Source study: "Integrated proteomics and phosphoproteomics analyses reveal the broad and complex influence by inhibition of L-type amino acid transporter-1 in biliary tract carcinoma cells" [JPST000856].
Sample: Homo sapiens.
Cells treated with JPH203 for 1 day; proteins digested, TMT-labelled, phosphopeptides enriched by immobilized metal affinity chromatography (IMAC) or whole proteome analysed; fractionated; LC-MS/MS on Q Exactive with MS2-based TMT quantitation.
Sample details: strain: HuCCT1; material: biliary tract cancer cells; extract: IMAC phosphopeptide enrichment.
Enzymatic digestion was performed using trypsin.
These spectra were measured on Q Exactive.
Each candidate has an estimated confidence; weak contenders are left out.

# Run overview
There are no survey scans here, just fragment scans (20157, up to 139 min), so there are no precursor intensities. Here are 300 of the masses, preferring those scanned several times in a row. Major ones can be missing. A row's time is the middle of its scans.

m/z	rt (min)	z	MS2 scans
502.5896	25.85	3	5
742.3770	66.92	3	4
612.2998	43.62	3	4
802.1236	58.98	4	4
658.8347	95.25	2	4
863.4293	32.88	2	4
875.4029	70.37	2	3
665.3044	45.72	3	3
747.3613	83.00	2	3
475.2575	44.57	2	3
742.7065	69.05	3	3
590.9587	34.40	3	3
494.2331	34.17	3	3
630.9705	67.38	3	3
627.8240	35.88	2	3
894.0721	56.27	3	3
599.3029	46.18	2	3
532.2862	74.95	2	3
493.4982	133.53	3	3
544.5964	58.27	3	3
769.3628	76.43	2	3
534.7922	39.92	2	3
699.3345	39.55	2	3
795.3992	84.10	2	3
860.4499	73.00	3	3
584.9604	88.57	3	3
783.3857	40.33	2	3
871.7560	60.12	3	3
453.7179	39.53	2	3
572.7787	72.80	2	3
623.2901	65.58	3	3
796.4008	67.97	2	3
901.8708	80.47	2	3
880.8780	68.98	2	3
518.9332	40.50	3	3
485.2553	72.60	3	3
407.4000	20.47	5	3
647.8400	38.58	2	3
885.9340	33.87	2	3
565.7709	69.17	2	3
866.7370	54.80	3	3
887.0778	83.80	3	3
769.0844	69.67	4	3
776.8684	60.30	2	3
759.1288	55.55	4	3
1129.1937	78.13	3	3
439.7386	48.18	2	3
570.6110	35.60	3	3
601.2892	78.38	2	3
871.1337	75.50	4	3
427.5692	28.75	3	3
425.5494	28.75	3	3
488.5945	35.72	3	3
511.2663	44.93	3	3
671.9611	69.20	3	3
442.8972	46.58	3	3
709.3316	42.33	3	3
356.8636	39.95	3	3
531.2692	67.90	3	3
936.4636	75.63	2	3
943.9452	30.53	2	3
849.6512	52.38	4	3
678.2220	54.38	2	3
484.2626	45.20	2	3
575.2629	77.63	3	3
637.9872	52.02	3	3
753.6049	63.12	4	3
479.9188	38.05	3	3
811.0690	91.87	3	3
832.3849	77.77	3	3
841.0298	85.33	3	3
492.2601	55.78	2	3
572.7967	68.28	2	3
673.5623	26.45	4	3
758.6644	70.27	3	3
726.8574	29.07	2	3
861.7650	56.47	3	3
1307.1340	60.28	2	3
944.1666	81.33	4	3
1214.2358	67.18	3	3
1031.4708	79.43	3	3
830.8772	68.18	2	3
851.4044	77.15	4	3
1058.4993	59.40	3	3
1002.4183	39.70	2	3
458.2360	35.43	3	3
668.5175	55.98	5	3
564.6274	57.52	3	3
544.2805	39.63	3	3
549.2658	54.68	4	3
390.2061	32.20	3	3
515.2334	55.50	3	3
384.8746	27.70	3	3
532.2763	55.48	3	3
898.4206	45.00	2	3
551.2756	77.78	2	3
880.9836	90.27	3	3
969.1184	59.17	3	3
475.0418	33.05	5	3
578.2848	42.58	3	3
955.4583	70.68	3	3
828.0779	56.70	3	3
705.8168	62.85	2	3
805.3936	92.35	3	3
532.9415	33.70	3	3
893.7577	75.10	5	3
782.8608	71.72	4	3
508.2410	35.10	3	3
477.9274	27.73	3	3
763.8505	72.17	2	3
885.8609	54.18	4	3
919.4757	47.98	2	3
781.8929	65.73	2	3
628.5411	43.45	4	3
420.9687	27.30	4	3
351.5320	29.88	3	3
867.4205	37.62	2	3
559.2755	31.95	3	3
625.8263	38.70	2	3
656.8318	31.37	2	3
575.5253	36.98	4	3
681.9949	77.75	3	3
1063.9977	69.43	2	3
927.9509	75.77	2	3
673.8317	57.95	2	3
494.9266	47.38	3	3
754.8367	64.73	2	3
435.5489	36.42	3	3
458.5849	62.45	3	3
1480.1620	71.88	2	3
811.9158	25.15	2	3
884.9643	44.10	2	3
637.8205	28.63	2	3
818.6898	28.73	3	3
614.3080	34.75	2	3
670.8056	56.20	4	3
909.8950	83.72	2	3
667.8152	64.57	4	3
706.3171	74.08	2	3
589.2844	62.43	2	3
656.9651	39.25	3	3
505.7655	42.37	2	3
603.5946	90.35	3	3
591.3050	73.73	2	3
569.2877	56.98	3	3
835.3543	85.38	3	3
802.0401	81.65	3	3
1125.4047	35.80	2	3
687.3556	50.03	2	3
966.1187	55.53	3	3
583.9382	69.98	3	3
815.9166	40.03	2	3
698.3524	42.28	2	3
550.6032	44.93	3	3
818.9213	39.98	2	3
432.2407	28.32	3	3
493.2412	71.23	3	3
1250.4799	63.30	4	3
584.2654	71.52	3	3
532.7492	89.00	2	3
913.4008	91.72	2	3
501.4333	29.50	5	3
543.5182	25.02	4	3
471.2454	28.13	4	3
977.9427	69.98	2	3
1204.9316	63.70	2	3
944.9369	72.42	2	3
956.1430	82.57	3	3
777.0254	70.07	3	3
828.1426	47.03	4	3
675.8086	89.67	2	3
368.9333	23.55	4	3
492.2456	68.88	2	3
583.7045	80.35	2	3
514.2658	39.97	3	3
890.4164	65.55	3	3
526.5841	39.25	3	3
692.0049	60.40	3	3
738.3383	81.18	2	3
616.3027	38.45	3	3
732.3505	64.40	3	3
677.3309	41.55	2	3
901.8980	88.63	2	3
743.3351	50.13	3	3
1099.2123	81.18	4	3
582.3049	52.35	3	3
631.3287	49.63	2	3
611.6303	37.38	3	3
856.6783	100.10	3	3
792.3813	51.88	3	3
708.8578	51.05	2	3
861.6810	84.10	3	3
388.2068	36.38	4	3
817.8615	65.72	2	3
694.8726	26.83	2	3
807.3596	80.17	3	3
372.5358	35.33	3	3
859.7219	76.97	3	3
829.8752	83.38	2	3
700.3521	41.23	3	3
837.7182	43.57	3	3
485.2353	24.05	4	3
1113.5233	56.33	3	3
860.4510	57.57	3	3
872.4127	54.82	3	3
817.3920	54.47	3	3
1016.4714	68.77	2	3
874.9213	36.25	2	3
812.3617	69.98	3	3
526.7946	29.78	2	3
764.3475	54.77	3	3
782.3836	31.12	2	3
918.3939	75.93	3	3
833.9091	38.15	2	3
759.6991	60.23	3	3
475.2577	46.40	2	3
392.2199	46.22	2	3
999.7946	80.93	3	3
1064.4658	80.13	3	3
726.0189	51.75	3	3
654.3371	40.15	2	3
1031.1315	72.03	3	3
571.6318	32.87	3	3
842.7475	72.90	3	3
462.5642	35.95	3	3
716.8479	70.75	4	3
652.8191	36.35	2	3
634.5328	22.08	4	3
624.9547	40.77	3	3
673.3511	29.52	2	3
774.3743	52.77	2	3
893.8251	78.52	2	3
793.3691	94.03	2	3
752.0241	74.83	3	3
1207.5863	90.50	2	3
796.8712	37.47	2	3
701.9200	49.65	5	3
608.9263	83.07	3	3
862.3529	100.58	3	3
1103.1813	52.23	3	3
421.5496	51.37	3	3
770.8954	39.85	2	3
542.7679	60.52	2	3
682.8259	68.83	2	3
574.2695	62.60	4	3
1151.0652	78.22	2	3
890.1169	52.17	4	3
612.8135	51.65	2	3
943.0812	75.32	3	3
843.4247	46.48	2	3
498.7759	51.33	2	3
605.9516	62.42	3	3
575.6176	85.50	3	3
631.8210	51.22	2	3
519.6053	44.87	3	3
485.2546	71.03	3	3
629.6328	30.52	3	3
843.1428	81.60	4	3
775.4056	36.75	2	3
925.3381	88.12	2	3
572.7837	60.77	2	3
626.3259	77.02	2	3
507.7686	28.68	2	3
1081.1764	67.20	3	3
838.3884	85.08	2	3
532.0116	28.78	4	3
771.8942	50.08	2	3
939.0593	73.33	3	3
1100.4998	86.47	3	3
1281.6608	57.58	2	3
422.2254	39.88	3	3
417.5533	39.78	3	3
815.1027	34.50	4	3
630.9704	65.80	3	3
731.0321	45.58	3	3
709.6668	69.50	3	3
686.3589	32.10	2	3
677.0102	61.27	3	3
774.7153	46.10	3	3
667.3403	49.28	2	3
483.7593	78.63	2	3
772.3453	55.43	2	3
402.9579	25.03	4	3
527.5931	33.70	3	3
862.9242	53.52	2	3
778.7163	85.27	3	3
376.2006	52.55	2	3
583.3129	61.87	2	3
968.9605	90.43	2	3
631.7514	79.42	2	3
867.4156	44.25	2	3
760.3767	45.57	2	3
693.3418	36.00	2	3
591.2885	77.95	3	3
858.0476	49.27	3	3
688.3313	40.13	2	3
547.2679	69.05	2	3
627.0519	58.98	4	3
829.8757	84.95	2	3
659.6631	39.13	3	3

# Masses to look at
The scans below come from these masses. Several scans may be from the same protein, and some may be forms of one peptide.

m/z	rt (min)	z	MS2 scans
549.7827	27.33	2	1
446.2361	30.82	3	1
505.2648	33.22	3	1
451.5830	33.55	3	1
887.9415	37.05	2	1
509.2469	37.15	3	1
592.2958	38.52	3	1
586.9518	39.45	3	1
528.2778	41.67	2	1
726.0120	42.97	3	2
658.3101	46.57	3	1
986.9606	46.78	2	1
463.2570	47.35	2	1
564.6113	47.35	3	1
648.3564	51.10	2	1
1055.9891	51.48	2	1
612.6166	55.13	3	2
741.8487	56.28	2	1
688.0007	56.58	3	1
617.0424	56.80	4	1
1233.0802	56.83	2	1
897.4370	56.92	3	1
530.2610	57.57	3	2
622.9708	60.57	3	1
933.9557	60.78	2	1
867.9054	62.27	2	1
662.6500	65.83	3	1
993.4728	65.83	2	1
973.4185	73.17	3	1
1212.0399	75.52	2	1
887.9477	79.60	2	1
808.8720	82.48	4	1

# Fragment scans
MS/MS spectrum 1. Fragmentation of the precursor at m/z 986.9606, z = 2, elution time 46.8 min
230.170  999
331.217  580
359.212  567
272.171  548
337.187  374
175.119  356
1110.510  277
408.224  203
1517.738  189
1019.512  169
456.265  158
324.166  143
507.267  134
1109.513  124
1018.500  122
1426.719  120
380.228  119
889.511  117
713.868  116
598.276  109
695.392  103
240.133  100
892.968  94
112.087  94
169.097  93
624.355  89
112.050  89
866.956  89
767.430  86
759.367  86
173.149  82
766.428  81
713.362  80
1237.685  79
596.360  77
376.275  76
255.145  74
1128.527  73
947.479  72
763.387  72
Peptide call: (tmt)-EPPAAAPSAGGAAPC(cam)S(ph)PR (high, 90%)
Protein: Ankyrin repeat domain-containing protein SOWAHB (SOWAHB, A6NEL2)
Identified fragments: tag ion at 230.170 | a1 at 331.217 | b1 at 359.212 | y2 at 272.171 | int PPAA at 337.187 | y1 at 175.119 | int PPAAA at 408.224 | b2 at 456.265 | y12-H3PO4 at 1109.513 | y5-H3PO4 at 598.276 | b5 at 695.392 | int PAA at 240.133 | immonium R-NH3 at 112.087 | b4 at 624.355 | b6 at 766.428 | a4 at 596.360 | y2-NH3 at 255.145

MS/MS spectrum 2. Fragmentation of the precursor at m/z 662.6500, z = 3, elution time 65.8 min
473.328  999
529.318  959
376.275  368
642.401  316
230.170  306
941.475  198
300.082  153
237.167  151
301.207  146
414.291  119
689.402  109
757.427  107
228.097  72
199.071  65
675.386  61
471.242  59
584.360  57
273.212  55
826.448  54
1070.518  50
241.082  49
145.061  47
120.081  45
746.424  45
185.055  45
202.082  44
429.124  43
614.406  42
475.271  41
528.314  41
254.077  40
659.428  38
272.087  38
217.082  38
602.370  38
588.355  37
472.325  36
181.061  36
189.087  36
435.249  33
Peptide call: (tmt)-ALDIDS(ph)DEESEPK(tmt) (very high, 99%)
Protein: Rho guanine nucleotide exchange factor 26 (ARHGEF26, Q96DR7)
Identified fragments: y2 at 473.328 | b3 at 529.318 | y1 at 376.275 | b4 at 642.401 | tag ion at 230.170 | b7-H3PO4 at 941.475 | y2^2 at 237.167 | b1 at 301.207 | b2 at 414.291 | y4 at 689.402 | b5 at 757.427 | int ES-H2O at 199.071 | y3-H2O at 584.360 | a1 at 273.212 | b6-H3PO4 at 826.448 | b8-H3PO4 at 1070.518 | a4 at 614.406 | int ES at 217.082 | y3 at 602.370 | int ES-CO at 189.087

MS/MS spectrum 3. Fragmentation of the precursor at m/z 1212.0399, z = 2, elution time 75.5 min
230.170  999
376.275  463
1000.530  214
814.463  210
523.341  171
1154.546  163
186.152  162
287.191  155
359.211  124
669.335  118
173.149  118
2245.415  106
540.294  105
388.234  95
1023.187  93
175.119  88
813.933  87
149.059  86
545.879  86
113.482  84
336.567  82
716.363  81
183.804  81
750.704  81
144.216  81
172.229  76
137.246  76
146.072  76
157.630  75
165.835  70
Peptide call: (tmt)-GPSS(ph)EGPEEEDGEGFSFK(tmt) (low, 55%); alternatively (tmt)-GPS(ph)SEGPEEEDGEGFSFK(tmt) (very low, 35%)
The fragments leave the site open.
Protein: Matrix-remodeling-associated protein 7 (MXRA7, P84157)
Identified fragments (best match): tag ion at 230.170 | y1 at 376.275 | y7 at 1000.530 | y5 at 814.463 | y2 at 523.341 | b1 at 287.191 | b5-H3PO4 at 669.335 | b4-H3PO4 at 540.294

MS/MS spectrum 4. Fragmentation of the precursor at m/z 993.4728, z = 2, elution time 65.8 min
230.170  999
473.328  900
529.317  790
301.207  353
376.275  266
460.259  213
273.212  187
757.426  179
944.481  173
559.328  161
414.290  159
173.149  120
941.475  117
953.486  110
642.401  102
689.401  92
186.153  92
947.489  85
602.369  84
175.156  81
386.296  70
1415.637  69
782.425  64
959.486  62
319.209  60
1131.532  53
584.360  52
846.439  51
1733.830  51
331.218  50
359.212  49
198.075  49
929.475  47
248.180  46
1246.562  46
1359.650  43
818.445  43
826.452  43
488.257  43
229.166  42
Same neutral mass as scan 2, in a different charge state and at about the same time. The peaks in common include scan 2's b2, b3, b4, b5, y1, y2, y3 and y4.
Peptide call: (tmt)-ALDIDS(ph)DEESEPK(tmt) (very high, 99%)
Protein: Rho guanine nucleotide exchange factor 26 (ARHGEF26, Q96DR7)
Identified fragments: tag ion at 230.170 | y2 at 473.328 | b3 at 529.317 | b1 at 301.207 | y1 at 376.275 | a1 at 273.212 | b5 at 757.426 | p-H3PO4^2 at 944.481 | b2 at 414.290 | b7-H3PO4 at 941.475 | b4 at 642.401 | y4 at 689.401 | y6 at 947.489 | y3 at 602.369 | a2 at 386.296 | b11-H3PO4 at 1415.637 | y8-H3PO4 at 1131.532 | y3-H2O at 584.360 | y6-H2O at 929.475 | y9-H3PO4 at 1246.562 | y10-H3PO4 at 1359.650 | y5 at 818.445 | b6-H3PO4 at 826.452

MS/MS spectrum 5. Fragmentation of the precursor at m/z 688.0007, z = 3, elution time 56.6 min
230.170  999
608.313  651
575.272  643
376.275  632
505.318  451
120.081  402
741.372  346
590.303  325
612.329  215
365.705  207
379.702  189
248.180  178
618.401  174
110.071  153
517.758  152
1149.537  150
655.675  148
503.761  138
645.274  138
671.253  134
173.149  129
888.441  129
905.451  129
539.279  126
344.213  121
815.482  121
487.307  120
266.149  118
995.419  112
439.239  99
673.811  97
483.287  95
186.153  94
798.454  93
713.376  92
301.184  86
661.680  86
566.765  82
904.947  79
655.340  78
Peptide call: (tmt)-NREEFEDQS(ph)LEK(tmt) (very high, 99%)
Protein: Nucleosome-remodeling factor subunit BPTF (BPTF, Q12830)
Identified fragments: tag ion at 230.170 | b7^2 at 575.272 | y1 at 376.275 | y2 at 505.318 | immonium F at 120.081 | b4-NH3 at 741.372 | b3-NH3 at 612.329 | b4^2 at 379.702 | y3 at 618.401 | b6^2 at 517.758 | b7 at 1149.537 | p-H3PO4^3 iso1 at 655.675 | b5-NH3 at 888.441 | b1 at 344.213 | y5-H3PO4 at 815.482 | y2-H2O at 487.307 | b9-H3PO4^2 at 673.811 | b2-NH3 at 483.287 | p-H3PO4^3 at 655.340

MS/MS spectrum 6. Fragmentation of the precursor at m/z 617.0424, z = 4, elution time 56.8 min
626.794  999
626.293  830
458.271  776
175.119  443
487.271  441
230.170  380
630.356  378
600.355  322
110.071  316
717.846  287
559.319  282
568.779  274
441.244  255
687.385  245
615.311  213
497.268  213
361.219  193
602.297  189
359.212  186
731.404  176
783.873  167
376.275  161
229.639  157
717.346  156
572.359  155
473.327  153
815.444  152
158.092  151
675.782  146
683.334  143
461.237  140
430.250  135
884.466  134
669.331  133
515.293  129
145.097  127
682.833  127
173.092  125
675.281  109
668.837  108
Peptide call: (tmt)-EAGLSQS(ph)HDDLSNATATPSVR (high, 95%)
Protein: Phospholipid transfer protein C2CD2L (C2CD2L, O14523)
Identified fragments: b10-H3PO4^2 iso1 at 626.794 | b10-H3PO4^2 at 626.293 | y4 at 458.271 | y1 at 175.119 | b3 at 487.271 | tag ion at 230.170 | y6 at 630.356 | b4 at 600.355 | immonium H at 110.071 | y5 at 559.319 | b9-H3PO4^2 at 568.779 | y4-NH3 at 441.244 | b5 at 687.385 | y3 at 361.219 | b1 at 359.212 | y7 at 731.404 | y4^2 at 229.639 | a4 at 572.359 | b6 at 815.444 | y1-NH3 at 158.092 | b10^2 iso1 at 675.782 | b11-H3PO4^2 iso1 at 683.334 | b2 at 430.250 | b7-H3PO4 at 884.466 | int AT-CO at 145.097 | b11-H3PO4^2 at 682.833 | int AT at 173.092 | b10^2 at 675.281

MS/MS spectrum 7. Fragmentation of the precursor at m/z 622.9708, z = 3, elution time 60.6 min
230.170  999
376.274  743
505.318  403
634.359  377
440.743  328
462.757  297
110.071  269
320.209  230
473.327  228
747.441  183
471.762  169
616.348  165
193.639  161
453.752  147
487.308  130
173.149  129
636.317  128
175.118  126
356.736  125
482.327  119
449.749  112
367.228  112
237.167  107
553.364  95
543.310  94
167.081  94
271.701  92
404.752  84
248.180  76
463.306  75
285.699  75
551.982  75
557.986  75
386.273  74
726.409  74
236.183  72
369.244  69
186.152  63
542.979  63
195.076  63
Peptide call: (tmt)-RLAS(ph)TS(ph)DIEEK(tmt) (moderate, 65%); alternatively (tmt)-RLAS(ph)T(ph)SDIEEK(tmt) (very low, 30%)
The fragments leave the site open.
Protein: Protein phosphatase 1 regulatory subunit 12A (PPP1R12A, O14974)
Identified fragments (best match): tag ion at 230.170 | y1 at 376.274 | y2 at 505.318 | y3 at 634.359 | b4-H3PO4^2 at 320.209 | y4 at 747.441 | y3-H2O at 616.348 | b1^2 at 193.639 | y2-H2O at 487.308 | b2-NH3 at 482.327 | b3-NH3 at 553.364 | b3^2 at 285.699 | b1 at 386.273

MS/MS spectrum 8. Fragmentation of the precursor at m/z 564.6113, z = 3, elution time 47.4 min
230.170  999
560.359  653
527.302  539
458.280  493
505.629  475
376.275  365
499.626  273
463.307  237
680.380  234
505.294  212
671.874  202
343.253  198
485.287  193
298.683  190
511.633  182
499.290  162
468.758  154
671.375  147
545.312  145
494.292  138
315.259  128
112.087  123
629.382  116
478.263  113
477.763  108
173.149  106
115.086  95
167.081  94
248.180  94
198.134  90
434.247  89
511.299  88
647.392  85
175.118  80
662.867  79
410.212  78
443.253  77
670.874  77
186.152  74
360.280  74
Peptide call: (tmt)-LDS(ph)PSRS(ph)PSK(tmt) (low, 60%); alternatively (tmt)-LDS(ph)PS(ph)RSPSK(tmt) (very low, 30%); alternatively (tmt)-LDSPS(ph)RS(ph)PSK(tmt) (very low, 5%)
The fragments leave the site open.
Protein: Phospholipid transfer protein C2CD2L (C2CD2L, O14523)
Identified fragments (best match): tag ion at 230.170 | y3 at 560.359 | b3-H3PO4 at 527.302 | b2 at 458.280 | y1 at 376.275 | y2 at 463.307 | b1 at 343.253 | y7-H3PO4^2 at 485.287 | a1 at 315.259 | immonium R-NH3 at 112.087 | y4-H3PO4 at 629.382 | b6-H3PO4^2 at 434.247

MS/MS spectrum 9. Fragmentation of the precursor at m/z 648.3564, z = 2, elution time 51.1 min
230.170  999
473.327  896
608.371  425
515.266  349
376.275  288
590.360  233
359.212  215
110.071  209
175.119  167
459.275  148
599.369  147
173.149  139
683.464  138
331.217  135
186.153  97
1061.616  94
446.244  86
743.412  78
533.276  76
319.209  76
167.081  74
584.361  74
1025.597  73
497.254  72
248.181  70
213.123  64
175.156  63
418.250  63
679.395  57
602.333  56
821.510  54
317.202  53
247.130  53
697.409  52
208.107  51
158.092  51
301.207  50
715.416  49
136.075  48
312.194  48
Peptide call: (tmt)-ESS(ph)PLPK(tmt) (moderate, 70%)
Protein: Zinc finger protein 532 (ZNF532, Q9HCE3), if the peptide is right
Identified fragments: tag ion at 230.170 | y2 at 473.327 | b3-H3PO4 at 515.266 | y1 at 376.275 | b1 at 359.212 | p-H3PO4^2 at 599.369 | y4 at 683.464 | a1 at 331.217 | b2 at 446.244 | a2 at 418.250

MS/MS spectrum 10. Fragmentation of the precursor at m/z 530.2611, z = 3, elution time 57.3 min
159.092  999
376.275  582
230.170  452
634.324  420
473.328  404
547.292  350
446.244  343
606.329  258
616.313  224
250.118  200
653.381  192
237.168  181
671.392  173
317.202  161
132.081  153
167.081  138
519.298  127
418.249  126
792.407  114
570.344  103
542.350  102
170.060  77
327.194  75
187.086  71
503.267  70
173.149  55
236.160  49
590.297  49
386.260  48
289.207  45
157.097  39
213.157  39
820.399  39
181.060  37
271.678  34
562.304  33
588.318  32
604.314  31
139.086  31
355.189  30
Peptide call: (tmt)-SETSWES(ph)PK(tmt) (very high, 99%)
Protein: Protein LYRIC (MTDH, Q86UE4)
Identified fragments: immonium W at 159.092 | y1 at 376.275 | tag ion at 230.170 | b4 at 634.324 | y2 at 473.328 | b3 at 547.292 | b2 at 446.244 | a4 at 606.329 | b4-H2O at 616.313 | y2^2 at 237.168 | y4-H3PO4 at 671.392 | b1 at 317.202 | a3 at 519.298 | a2 at 418.249 | a5 at 792.407 | y3-H3PO4 at 542.350 | a1 at 289.207 | b5 at 820.399 | y3-H3PO4^2 at 271.678

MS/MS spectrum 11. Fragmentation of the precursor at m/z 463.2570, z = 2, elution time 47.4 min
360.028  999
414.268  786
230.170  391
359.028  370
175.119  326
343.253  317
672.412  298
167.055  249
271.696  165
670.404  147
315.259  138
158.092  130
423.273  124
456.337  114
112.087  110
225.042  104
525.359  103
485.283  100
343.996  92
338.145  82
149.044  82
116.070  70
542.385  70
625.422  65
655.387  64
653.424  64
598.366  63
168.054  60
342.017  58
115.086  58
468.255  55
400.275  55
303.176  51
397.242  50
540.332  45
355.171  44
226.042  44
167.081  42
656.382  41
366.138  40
Peptide call: no confident match

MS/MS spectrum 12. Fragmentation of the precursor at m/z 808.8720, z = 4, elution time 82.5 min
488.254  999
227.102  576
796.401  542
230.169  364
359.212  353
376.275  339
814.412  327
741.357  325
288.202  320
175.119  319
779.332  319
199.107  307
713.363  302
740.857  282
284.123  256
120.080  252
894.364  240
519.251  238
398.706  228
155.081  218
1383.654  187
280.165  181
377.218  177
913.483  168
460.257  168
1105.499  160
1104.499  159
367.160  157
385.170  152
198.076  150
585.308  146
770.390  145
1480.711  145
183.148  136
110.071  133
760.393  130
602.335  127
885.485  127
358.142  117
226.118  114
Peptide call: (tmt)-EEPQTVPEMPGETPPLS(ph)PIDMESQER (very high, 99%)
Protein: Transcription factor Jun (JUN, P05412)
Identified fragments: b2 at 488.254 | int EP at 227.102 | b5-H2O at 796.401 | tag ion at 230.169 | b1 at 359.212 | b5 at 814.412 | y13-H3PO4^2 iso1 at 741.357 | y1 at 175.119 | y6 at 779.332 | int TP at 199.107 | b4 at 713.363 | y13-H3PO4^2 at 740.857 | int PGE at 284.123 | y7 at 894.364 | y4 at 519.251 | int PG at 155.081 | y12-H3PO4 at 1383.654 | b6 at 913.483 | a2 at 460.257 | y9 iso1 at 1105.499 | y9 at 1104.499 | int PGET at 385.170 | b3 at 585.308 | y13-H3PO4 at 1480.711 | a6 at 885.485 | int PEM at 358.142 | int PQ at 226.118

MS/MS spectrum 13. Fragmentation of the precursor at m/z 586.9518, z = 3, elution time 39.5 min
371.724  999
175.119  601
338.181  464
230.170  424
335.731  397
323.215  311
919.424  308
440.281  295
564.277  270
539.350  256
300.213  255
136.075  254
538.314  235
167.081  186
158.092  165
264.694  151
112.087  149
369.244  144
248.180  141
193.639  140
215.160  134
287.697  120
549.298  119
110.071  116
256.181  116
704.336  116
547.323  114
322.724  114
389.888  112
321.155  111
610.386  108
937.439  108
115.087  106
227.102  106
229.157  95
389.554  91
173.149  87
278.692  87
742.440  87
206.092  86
Peptide call: (tmt)-RAVAN(deam)GGT(ph)ASPEYR (high, 90%)
Protein: Rho guanine nucleotide exchange factor 26 (ARHGEF26, Q96DR7)
Identified fragments: b5^2 at 371.724 | y1 at 175.119 | y2 at 338.181 | tag ion at 230.170 | y9-H3PO4 at 919.424 | b2-NH3 at 440.281 | y4 at 564.277 | b3-NH3 at 539.350 | immonium Y at 136.075 | y1-NH3 at 158.092 | immonium R-NH3 at 112.087 | b1^2 at 193.639 | b10-H3PO4^2 at 549.298 | y6-H2O at 704.336 | y2-NH3 at 321.155 | b4-NH3 at 610.386 | int PE at 227.102 | b2^2 at 229.157 | b3^2 at 278.692 | b5 at 742.440

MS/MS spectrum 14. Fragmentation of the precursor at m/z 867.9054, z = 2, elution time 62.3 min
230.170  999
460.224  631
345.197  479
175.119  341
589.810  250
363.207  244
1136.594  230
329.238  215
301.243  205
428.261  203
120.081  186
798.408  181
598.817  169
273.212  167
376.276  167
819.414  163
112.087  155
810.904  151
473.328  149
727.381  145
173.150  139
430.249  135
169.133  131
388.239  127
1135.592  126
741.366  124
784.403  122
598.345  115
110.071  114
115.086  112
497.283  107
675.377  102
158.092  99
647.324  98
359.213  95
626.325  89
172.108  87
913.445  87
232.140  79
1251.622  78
Peptide call: no reliable match

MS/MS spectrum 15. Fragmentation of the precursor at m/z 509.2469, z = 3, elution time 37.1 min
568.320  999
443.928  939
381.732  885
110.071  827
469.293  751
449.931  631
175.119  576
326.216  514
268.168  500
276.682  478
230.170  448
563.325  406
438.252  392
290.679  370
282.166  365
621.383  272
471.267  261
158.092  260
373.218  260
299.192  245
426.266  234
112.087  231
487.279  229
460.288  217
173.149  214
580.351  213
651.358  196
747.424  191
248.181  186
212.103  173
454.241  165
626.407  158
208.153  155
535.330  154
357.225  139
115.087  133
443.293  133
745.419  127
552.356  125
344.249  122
Peptide call: (tmt)-RGHVT(ph)PNLS(ph)R (very high, 99%)
Protein: Protein Aster-A (GRAMD1A, Q96CP6)
Identified fragments: y5-H3PO4 at 568.320 | b5-H3PO4^2 at 381.732 | immonium H at 110.071 | y1 at 175.119 | tag ion at 230.170 | b3-NH3 at 563.325 | b3^2 at 290.679 | b3-NH3^2 at 282.166 | y4-H3PO4 at 471.267 | y1-NH3 at 158.092 | b2-NH3 at 426.266 | immonium R-NH3 at 112.087 | b7-H3PO4^2 at 487.279 | b3 at 580.351 | int PN at 212.103 | y3-H3PO4 at 357.225 | b2 at 443.293 | a3 at 552.356

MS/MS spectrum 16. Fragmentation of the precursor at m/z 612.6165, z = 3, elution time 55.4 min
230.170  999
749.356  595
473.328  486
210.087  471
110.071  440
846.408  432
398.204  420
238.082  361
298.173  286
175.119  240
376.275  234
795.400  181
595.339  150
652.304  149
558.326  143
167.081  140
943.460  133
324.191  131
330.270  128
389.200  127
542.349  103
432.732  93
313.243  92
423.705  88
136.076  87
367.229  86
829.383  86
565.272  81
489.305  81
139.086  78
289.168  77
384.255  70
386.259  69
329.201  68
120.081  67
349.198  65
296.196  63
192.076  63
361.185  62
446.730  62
Peptide call: no peptide assigned

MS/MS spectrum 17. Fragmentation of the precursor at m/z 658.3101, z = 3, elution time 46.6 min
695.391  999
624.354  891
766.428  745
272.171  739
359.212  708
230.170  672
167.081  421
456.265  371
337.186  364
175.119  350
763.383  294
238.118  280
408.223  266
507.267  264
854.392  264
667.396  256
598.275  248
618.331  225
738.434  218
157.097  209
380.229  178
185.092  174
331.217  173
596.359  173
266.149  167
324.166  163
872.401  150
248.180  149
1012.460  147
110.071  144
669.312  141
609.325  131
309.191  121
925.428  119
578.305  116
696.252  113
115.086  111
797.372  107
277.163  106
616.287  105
The same neutral mass as scan 1, in a different charge state and at about the same time. Recurring here: that scan's b1, b2, b4, b5, b6, y1 and y2.
Peptide call: (tmt)-EPPAAAPSAGGAAPC(cam)S(ph)PR (very high, 99%)
Protein: Ankyrin repeat domain-containing protein SOWAHB (SOWAHB, A6NEL2)
Identified fragments: b5 at 695.391 | b4 at 624.354 | b6 at 766.428 | y2 at 272.171 | b1 at 359.212 | tag ion at 230.170 | int PS-H2O at 167.081 | b2 at 456.265 | int PPAA at 337.186 | y1 at 175.119 | int PPAAA at 408.223 | y9-H3PO4 at 854.392 | a5 at 667.396 | y5-H3PO4 at 598.275 | a6 at 738.434 | int PS-CO at 157.097 | int PS at 185.092 | a1 at 331.217 | a4 at 596.359 | int PPA at 266.149 | y11-H3PO4 at 1012.460 | y6-H3PO4 at 669.312 | y10-H3PO4 at 925.428 | y5 at 696.252 | y8-H3PO4 at 797.372

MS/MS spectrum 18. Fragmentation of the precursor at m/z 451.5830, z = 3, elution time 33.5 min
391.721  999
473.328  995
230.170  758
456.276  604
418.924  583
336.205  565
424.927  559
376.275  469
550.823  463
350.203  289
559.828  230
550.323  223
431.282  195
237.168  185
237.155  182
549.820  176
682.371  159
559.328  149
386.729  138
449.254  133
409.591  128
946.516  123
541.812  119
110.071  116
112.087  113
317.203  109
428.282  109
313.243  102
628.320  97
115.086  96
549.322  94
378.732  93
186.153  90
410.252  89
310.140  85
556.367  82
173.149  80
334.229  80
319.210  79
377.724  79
Peptide call: (tmt)-SRPET(ph)PK(tmt) (very high, 99%)
Protein: Nipped-B-like protein (NIPBL, Q6KC79)
Identified fragments: b5-H3PO4^2 at 391.721 | y2 at 473.328 | tag ion at 230.170 | b2-NH3 at 456.276 | p-H3PO4^3 at 418.924 | y1 at 376.275 | b4^2 at 350.203 | y2^2 at 237.168 | b2^2 at 237.155 | b4-NH3 at 682.371 | immonium R-NH3 at 112.087 | b1 at 317.203 | y3-H3PO4 at 556.367

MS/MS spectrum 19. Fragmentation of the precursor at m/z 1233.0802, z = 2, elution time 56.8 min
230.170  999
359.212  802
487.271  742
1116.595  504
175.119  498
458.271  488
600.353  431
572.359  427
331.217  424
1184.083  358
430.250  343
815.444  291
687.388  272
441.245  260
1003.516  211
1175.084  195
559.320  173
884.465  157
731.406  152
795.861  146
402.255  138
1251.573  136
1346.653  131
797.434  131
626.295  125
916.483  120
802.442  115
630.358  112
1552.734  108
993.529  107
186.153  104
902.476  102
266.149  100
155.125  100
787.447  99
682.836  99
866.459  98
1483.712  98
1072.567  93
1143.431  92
Same neutral mass as scan 6, at another charge and at about the same time. Shared peaks include that scan's b4, b5, b6, y1, y4, y5, y6 and y7.
Peptide call: (tmt)-EAGLSQS(ph)HDDLSNATATPSVR (very high, 99%)
Protein: Phospholipid transfer protein C2CD2L (C2CD2L, O14523)
Identified fragments: tag ion at 230.170 | b1 at 359.212 | b3 at 487.271 | y11 at 1116.595 | y1 at 175.119 | y4 at 458.271 | b4 at 600.353 | a4 at 572.359 | a1 at 331.217 | p-H3PO4^2 at 1184.083 | b2 at 430.250 | b6 at 815.444 | b5 at 687.388 | y4-NH3 at 441.245 | y10 at 1003.516 | y5 at 559.320 | b7-H3PO4 at 884.465 | y7 at 731.406 | a2 at 402.255 | b10-H3PO4 at 1251.573 | y13 at 1346.653 | b6-H2O at 797.434 | b10-H3PO4^2 at 626.295 | y9 at 916.483 | y8 at 802.442 | y6 at 630.358 | y15-H3PO4 at 1552.734 | a6 at 787.447 | b11-H3PO4^2 at 682.836 | y14 at 1483.712

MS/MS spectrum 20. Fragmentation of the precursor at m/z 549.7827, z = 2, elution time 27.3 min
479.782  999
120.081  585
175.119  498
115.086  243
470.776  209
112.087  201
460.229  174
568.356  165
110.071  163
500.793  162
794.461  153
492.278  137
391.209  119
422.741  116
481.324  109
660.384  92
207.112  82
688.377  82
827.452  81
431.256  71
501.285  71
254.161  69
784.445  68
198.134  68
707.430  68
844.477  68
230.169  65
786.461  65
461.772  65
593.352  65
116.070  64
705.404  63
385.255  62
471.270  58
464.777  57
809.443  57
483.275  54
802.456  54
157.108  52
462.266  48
Peptide call: unknown

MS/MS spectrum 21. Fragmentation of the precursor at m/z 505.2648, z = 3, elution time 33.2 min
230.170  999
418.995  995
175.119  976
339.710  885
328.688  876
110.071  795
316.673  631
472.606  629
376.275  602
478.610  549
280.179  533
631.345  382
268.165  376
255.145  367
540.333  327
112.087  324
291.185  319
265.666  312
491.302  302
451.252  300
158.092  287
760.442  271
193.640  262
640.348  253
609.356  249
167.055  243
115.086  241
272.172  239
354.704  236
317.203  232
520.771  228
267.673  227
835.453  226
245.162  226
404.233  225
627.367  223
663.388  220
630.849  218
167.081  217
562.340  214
Peptide call: (tmt)-SGRGS(ph)PTADK(tmt) (very high, 99%)
Protein: Isoform 2 of Zinc finger protein DPF3 (DPF3, Q92784-2) (or a close relative)
Identified fragments: tag ion at 230.170 | b5-H3PO4^2 at 328.688 | p-H3PO4^3 at 472.606 | y1 at 376.275 | immonium R-NH3 at 112.087 | b3^2 at 265.666 | y2 at 491.302 | y5 at 760.442 | b1 at 317.203 | b9-H3PO4^2 at 520.771 | y4 at 663.388 | y3 at 562.340

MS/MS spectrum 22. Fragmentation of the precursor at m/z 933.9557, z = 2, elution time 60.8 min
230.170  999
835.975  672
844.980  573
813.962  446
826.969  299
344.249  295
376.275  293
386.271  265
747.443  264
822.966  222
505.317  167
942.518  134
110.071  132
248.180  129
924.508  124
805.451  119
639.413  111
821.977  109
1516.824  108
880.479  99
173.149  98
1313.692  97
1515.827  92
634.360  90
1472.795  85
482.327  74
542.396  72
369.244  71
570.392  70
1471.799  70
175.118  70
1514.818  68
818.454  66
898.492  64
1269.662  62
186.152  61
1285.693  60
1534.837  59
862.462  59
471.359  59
Peptide call: (tmt)-RLAS(ph)TS(ph)DIEEK(tmt) (moderate, 65%); alternatively (tmt)-RLAST(ph)S(ph)DIEEK(tmt) (very low, 20%); alternatively (tmt)-RLAS(ph)T(ph)SDIEEK(tmt) (very low, 10%)
The fragments leave the site open.
Protein: Protein phosphatase 1 regulatory subunit 12A (PPP1R12A, O14974)
Identified fragments (best match): tag ion at 230.170 | y1 at 376.275 | b1 at 386.271 | y4 at 747.443 | y2 at 505.317 | b4-H3PO4 at 639.413 | y3 at 634.360 | b2-NH3 at 482.327 | a3 at 542.396 | b3 at 570.392 | y5 at 862.462 | a2 at 471.359

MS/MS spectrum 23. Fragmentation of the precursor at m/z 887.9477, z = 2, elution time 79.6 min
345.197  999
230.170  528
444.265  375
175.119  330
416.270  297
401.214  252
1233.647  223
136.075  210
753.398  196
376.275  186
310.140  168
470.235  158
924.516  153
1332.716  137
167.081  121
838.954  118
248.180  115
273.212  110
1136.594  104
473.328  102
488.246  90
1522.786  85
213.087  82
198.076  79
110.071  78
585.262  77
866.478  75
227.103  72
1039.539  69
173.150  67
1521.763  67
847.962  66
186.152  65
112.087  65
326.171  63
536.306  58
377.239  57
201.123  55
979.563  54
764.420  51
Peptide call: (tmt)-DVPPDILLDS(ph)PER (very high, 99%)
Protein: Nipped-B-like protein (NIPBL, Q6KC79)
Identified fragments: b1 at 345.197 | tag ion at 230.170 | b2 at 444.265 | y1 at 175.119 | a2 at 416.270 | y3 at 401.214 | y11-H3PO4 at 1233.647 | b5 at 753.398 | int PPD at 310.140 | y4-H3PO4 at 470.235 | y8-H3PO4 at 924.516 | y12-H3PO4 at 1332.716 | p-H3PO4^2 at 838.954 | y10-H3PO4 at 1136.594 | int PD at 213.087 | y5-H3PO4 at 585.262 | b6 at 866.478 | int PE at 227.103 | y9-H3PO4 at 1039.539 | immonium R-NH3 at 112.087 | int PDI at 326.171 | int PPDIL at 536.306 | b7 at 979.563

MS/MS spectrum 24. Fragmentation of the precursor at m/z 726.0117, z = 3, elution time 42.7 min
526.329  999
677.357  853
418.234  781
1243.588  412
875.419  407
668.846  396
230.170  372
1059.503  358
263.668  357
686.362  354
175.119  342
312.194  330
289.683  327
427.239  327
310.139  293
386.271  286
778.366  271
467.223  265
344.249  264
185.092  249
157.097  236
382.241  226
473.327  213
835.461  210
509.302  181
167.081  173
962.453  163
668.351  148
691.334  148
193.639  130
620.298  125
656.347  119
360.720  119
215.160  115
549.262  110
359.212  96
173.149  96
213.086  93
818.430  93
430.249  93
Peptide call: (tmt)-RAS(ph)PPDPSPSPSAASASER (very high, 99%)
Protein: Little elongation complex subunit 1 (ICE1, Q9Y2F5)
Identified fragments: b3-H3PO4 at 526.329 | b6-H3PO4^2 at 418.234 | y13 at 1243.588 | y9 at 875.419 | tag ion at 230.170 | y11 at 1059.503 | b3-H3PO4^2 at 263.668 | y1 at 175.119 | b4-H3PO4^2 at 312.194 | int PPD at 310.139 | b1 at 386.271 | y8 at 778.366 | b6^2 at 467.223 | int PS at 185.092 | int PS-CO at 157.097 | b6-H3PO4 at 835.461 | int PS-H2O at 167.081 | y10 at 962.453 | y7 at 691.334 | b1^2 at 193.639 | y6 at 620.298 | b5-H3PO4^2 at 360.720 | y5 at 549.262 | int PD at 213.086

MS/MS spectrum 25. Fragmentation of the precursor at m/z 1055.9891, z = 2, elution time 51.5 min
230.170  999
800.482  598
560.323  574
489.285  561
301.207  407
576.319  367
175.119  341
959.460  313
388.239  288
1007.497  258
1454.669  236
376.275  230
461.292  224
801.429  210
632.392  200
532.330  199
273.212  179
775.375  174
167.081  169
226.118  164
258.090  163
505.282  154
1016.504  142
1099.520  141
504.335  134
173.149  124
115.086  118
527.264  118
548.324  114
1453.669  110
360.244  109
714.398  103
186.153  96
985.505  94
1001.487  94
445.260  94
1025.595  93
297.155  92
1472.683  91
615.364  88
Peptide call: (tmt)-ASTAPGAEAS(ph)PSPC(cam)ITER (high, 95%)
Protein: ADP-ribosylation factor-like protein 6-interacting protein 4 (ARL6IP4, Q66PJ3)
Identified fragments: tag ion at 230.170 | b4 at 560.323 | b3 at 489.285 | b1 at 301.207 | y1 at 175.119 | y8 at 959.460 | b2 at 388.239 | a3 at 461.292 | a4 at 532.330 | a1 at 273.212 | y6 at 775.375 | int APG at 226.118 | int PC(cam) at 258.090 | y10-H3PO4 at 1099.520 | y14-H3PO4 at 1453.669 | a2 at 360.244 | b6 at 714.398 | b9 at 985.505 | int APGA at 297.155

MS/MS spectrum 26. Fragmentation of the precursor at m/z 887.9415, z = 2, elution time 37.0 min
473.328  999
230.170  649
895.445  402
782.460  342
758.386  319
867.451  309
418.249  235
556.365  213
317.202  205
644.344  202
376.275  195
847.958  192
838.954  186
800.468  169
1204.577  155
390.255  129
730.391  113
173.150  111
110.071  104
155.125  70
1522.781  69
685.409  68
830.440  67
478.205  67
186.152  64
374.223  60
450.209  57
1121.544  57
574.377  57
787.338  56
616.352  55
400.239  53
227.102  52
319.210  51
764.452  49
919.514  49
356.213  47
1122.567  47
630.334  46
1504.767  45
Peptide call: (tmt)-STPENHPET(ph)PK(tmt) (very high, 99%)
Protein: Nipped-B-like protein (NIPBL, Q6KC79)
Identified fragments: y2 at 473.328 | tag ion at 230.170 | b6 at 895.445 | y5-H3PO4 at 782.460 | b5 at 758.386 | a6 at 867.451 | b2 at 418.249 | y3-H3PO4 at 556.365 | b1 at 317.202 | b4 at 644.344 | y1 at 376.275 | p-H3PO4^2 at 838.954 | b9-H3PO4 at 1204.577 | a2 at 390.255 | a5 at 730.391 | immonium H at 110.071 | y4-H3PO4 at 685.409 | int PENH at 478.205 | b8 at 1121.544 | a4 at 616.352 | b2-H2O at 400.239 | int PE at 227.102 | y6-H3PO4 at 919.514 | y9-H3PO4^2 at 630.334

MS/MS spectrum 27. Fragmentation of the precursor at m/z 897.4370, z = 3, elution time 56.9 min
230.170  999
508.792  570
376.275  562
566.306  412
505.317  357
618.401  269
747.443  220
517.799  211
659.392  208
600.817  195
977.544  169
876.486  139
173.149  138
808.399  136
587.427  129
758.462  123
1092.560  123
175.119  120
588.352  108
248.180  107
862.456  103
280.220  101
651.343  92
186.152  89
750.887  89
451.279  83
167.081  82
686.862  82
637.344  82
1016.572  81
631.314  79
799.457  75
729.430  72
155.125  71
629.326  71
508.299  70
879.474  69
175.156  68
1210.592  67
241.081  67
Peptide call: (tmt)-K(tmt)QGEDN(deam)S(ph)TAQDTEELEK(tmt) (high, 90%)
Protein: Protein LYRIC (MTDH, Q86UE4)
Identified fragments: tag ion at 230.170 | b5^2 at 508.792 | y1 at 376.275 | b6^2 at 566.306 | y2 at 505.317 | y3 at 618.401 | y4 at 747.443 | b7-H3PO4^2 at 600.817 | y5 at 876.486 | b11-H3PO4^2 at 808.399 | b1 at 587.427 | y7 at 1092.560 | b8-H3PO4^2 at 651.343 | b10-H3PO4^2 at 750.887 | b4^2 at 451.279 | b9-H3PO4^2 at 686.862 | b5 at 1016.572 | y4-H2O at 729.430

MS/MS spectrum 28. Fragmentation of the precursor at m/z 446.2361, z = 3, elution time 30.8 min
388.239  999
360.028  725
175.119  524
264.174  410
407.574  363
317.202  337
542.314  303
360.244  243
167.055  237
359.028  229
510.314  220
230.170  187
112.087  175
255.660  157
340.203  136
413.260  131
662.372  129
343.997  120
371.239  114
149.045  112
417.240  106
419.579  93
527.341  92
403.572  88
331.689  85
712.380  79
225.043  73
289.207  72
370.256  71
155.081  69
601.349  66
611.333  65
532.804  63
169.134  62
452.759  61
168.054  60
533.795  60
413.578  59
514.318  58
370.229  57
Peptide call: (tmt)-SAPGST(ph)PVRR (moderate, 70%); alternatively (tmt)-SAPGS(ph)TPVRR (very low, 30%)
The fragments leave the site open.
Protein: DNA polymerase epsilon catalytic subunit A (POLE, Q07864)
Identified fragments (best match): b2 at 388.239 | y1 at 175.119 | y4^2 at 264.174 | b1 at 317.202 | b4 at 542.314 | a2 at 360.244 | y4-NH3 at 510.314 | tag ion at 230.170 | immonium R-NH3 at 112.087 | y4-NH3^2 at 255.660 | y3-NH3 at 413.260 | y4 at 527.341 | b6-H3PO4 at 712.380 | a1 at 289.207 | int PG at 155.081 | b5-H2O at 611.333 | b9-H3PO4^2 at 532.804 | p-H3PO4^3 at 413.578 | a4 at 514.318 | b2-H2O at 370.229

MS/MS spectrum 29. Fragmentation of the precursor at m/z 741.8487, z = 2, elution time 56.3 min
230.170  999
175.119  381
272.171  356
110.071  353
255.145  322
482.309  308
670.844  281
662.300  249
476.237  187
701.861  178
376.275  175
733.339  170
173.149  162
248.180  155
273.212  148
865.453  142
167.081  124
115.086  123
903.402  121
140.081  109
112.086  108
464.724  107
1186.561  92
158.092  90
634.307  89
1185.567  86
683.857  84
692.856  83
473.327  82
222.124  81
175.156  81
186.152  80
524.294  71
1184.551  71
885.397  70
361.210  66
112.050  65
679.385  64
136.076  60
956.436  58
Peptide call: (tmt)-MDGEATS(ph)PLPR (high, 90%); alternatively (tmt)-MDGEAT(ph)SPLPR (very low, 5%)
The fragments leave the site open.
Protein: Pleckstrin homology-like domain family B member 1 (PHLDB1, Q86UU1)
Identified fragments (best match): tag ion at 230.170 | y1 at 175.119 | y2 at 272.171 | y2-NH3 at 255.145 | y4 at 482.309 | b4 at 662.300 | b2 at 476.237 | b5 at 733.339 | b7-H3PO4 at 903.402 | immonium R-NH3 at 112.086 | y1-NH3 at 158.092 | a4 at 634.307 | p-H3PO4^2 at 692.856 | b1 at 361.210

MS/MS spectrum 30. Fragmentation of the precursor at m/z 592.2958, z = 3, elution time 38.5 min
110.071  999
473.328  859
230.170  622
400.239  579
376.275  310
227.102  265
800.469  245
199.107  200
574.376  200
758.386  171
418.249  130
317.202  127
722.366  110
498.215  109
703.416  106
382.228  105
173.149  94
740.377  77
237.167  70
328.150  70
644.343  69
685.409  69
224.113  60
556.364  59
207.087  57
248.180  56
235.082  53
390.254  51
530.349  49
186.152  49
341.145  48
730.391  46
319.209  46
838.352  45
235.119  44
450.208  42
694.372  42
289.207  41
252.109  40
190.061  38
The same neutral mass as scan 26, at another charge. A modification may sit on another residue here, which would move the fragments between the two sites. The peaks in common include scan 26's b1, y1 and y2.
Peptide call: (tmt)-ST(ph)PENHPETPK(tmt) (very high, 98%)
Protein: Nipped-B-like protein (NIPBL, Q6KC79)
Identified fragments: immonium H at 110.071 | y2 at 473.328 | tag ion at 230.170 | b2-H3PO4 at 400.239 | y1 at 376.275 | int PE at 227.102 | y5 at 800.469 | int TP at 199.107 | y3 at 574.376 | b1 at 317.202 | b2 at 498.215 | y4 at 703.416 | b5-H3PO4 at 740.377 | y2^2 at 237.167 | int PET at 328.150 | y4-H2O at 685.409 | int NH-CO at 224.113 | y3-H2O at 556.364 | int PEN at 341.145 | b5 at 838.352 | int HP at 235.119 | a1 at 289.207 | int NH at 252.109

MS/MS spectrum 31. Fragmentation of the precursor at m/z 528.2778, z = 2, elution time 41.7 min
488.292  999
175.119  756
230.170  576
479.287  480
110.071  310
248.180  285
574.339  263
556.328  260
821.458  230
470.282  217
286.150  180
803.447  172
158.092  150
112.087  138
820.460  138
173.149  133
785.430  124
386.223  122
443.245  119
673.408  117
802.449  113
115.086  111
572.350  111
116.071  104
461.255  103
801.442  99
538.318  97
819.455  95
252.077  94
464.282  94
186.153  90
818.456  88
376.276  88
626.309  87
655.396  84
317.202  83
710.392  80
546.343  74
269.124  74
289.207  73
Peptide call: (tmt)-SS(ph)GLVQR (high, 95%)
Protein: Golgi phosphoprotein 3 (GOLPH3, Q9H4A6)
Identified fragments: y1 at 175.119 | tag ion at 230.170 | p-H3PO4^2 at 479.287 | b4-H3PO4 at 556.328 | y2-NH3 at 286.150 | y1-NH3 at 158.092 | immonium R-NH3 at 112.087 | b2-H3PO4 at 386.223 | b3-H3PO4 at 443.245 | y5 at 572.350 | b5-H3PO4 at 655.396 | b1 at 317.202 | a1 at 289.207

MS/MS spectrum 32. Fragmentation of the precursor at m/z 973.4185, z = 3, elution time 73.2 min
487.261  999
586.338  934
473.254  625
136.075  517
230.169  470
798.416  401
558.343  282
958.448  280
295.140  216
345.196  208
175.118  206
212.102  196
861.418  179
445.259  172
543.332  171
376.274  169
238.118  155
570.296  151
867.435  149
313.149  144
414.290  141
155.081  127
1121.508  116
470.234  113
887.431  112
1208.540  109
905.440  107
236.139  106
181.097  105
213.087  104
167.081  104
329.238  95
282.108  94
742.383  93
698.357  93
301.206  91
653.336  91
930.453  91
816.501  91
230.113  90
Peptide call: (tmt)-DQLPDC(cam)YSTT(ph)PGGTLYATT(ph)PGGTR (low, 55%); alternatively (tmt)-DQLPDC(cam)YSTTPGGT(ph)LYATT(ph)PGGTR (very low, 20%); alternatively (tmt)-DQLPDC(cam)YST(ph)TPGGTLYATT(ph)PGGTR (very low, 15%)
The fragments leave the site open.
Protein: Eukaryotic translation initiation factor 4E-binding protein 3 (EIF4EBP3, O60516)
Identified fragments (best match): y5 at 487.261 | b3 at 586.338 | b2 at 473.254 | immonium Y at 136.075 | tag ion at 230.169 | b5 at 798.416 | a3 at 558.343 | b6 at 958.448 | b1 at 345.196 | y1 at 175.118 | int PGG at 212.102 | a2 at 445.259 | y6-H3PO4 at 570.296 | int PGGT at 313.149 | int PG at 155.081 | b7 at 1121.508 | y5-NH3 at 470.234 | b8 at 1208.540 | y9-H3PO4 at 905.440 | int PD at 213.087 | y8-H3PO4 at 742.383 | a6 at 930.453

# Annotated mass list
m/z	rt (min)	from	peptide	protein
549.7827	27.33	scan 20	unknown	-
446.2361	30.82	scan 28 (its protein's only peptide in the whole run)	(tmt)-SAPGST(ph)PVRR (site uncertain)	POLE (rests on one peptide)
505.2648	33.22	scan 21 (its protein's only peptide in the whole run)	(tmt)-SGRGS(ph)PTADK(tmt)	DPF3 (or a close relative) (rests on one peptide)
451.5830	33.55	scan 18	(tmt)-SRPET(ph)PK(tmt)	NIPBL
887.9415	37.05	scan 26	(tmt)-STPENHPET(ph)PK(tmt)	NIPBL
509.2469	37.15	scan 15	(tmt)-RGHVT(ph)PNLS(ph)R	GRAMD1A
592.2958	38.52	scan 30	(tmt)-ST(ph)PENHPETPK(tmt)	NIPBL
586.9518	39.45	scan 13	(tmt)-RAVAN(deam)GGT(ph)ASPEYR	ARHGEF26
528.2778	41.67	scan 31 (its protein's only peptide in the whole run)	(tmt)-SS(ph)GLVQR	GOLPH3 (rests on one peptide)
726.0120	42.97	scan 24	(tmt)-RAS(ph)PPDPSPSPSAASASER	ICE1
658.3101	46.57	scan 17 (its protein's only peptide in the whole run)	(tmt)-EPPAAAPSAGGAAPC(cam)S(ph)PR	SOWAHB (rests on one peptide)
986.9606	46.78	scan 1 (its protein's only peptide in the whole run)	(tmt)-EPPAAAPSAGGAAPC(cam)S(ph)PR	SOWAHB (rests on one peptide)
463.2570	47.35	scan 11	unknown	-
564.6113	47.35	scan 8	(tmt)-LDS(ph)PSRS(ph)PSK(tmt) (site uncertain)	C2CD2L
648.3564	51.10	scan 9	(tmt)-ESS(ph)PLPK(tmt) (uncertain)	ZNF532, if the peptide is right
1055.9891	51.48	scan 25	(tmt)-ASTAPGAEAS(ph)PSPC(cam)ITER	ARL6IP4
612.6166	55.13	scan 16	unknown	-
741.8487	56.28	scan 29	(tmt)-MDGEATS(ph)PLPR (site uncertain)	PHLDB1
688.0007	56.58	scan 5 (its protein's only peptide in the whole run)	(tmt)-NREEFEDQS(ph)LEK(tmt)	BPTF (rests on one peptide)
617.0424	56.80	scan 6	(tmt)-EAGLSQS(ph)HDDLSNATATPSVR	C2CD2L
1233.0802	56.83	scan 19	(tmt)-EAGLSQS(ph)HDDLSNATATPSVR	C2CD2L
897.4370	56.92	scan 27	(tmt)-K(tmt)QGEDN(deam)S(ph)TAQDTEELEK(tmt)	MTDH
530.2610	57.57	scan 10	(tmt)-SETSWES(ph)PK(tmt)	MTDH
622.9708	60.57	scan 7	(tmt)-RLAS(ph)TS(ph)DIEEK(tmt) (site uncertain)	PPP1R12A
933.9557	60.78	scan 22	(tmt)-RLAS(ph)TS(ph)DIEEK(tmt) (site uncertain)	PPP1R12A
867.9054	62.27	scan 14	unknown	-
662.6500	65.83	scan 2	(tmt)-ALDIDS(ph)DEESEPK(tmt)	ARHGEF26
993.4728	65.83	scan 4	(tmt)-ALDIDS(ph)DEESEPK(tmt)	ARHGEF26
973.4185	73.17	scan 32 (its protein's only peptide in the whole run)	(tmt)-DQLPDC(cam)YSTT(ph)PGGTLYATT(ph)PGGTR (site uncertain)	EIF4EBP3 (rests on one peptide)
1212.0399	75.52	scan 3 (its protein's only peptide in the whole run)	(tmt)-GPSS(ph)EGPEEEDGEGFSFK(tmt) (site uncertain)	MXRA7 (rests on one peptide)
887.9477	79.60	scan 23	(tmt)-DVPPDILLDS(ph)PER	NIPBL
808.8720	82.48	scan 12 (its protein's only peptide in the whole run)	(tmt)-EEPQTVPEMPGETPPLS(ph)PIDMESQER	JUN (rests on one peptide)

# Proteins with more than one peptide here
- Scans 2, 4 and 13: 2 peptides of Rho guanine nucleotide exchange factor 26 (ARHGEF26, Q96DR7). These scans cover residues 89-102 and 387-399 of its 871 residues.
- Scans 6, 8 and 19: 2 peptides of Phospholipid transfer protein C2CD2L (C2CD2L, O14523). These scans cover residues 462-471 and 656-676 of its 706 residues.
- Scans 10 and 27: 2 peptides of Protein LYRIC (MTDH, Q86UE4). These scans cover residues 451-467 and 562-570 of its 582 residues.
- Scans 18, 23, 26 and 30: 3 peptides of Nipped-B-like protein (NIPBL, Q6KC79). These scans cover residues 309-321, 591-601 and 698-704 of its 2804 residues.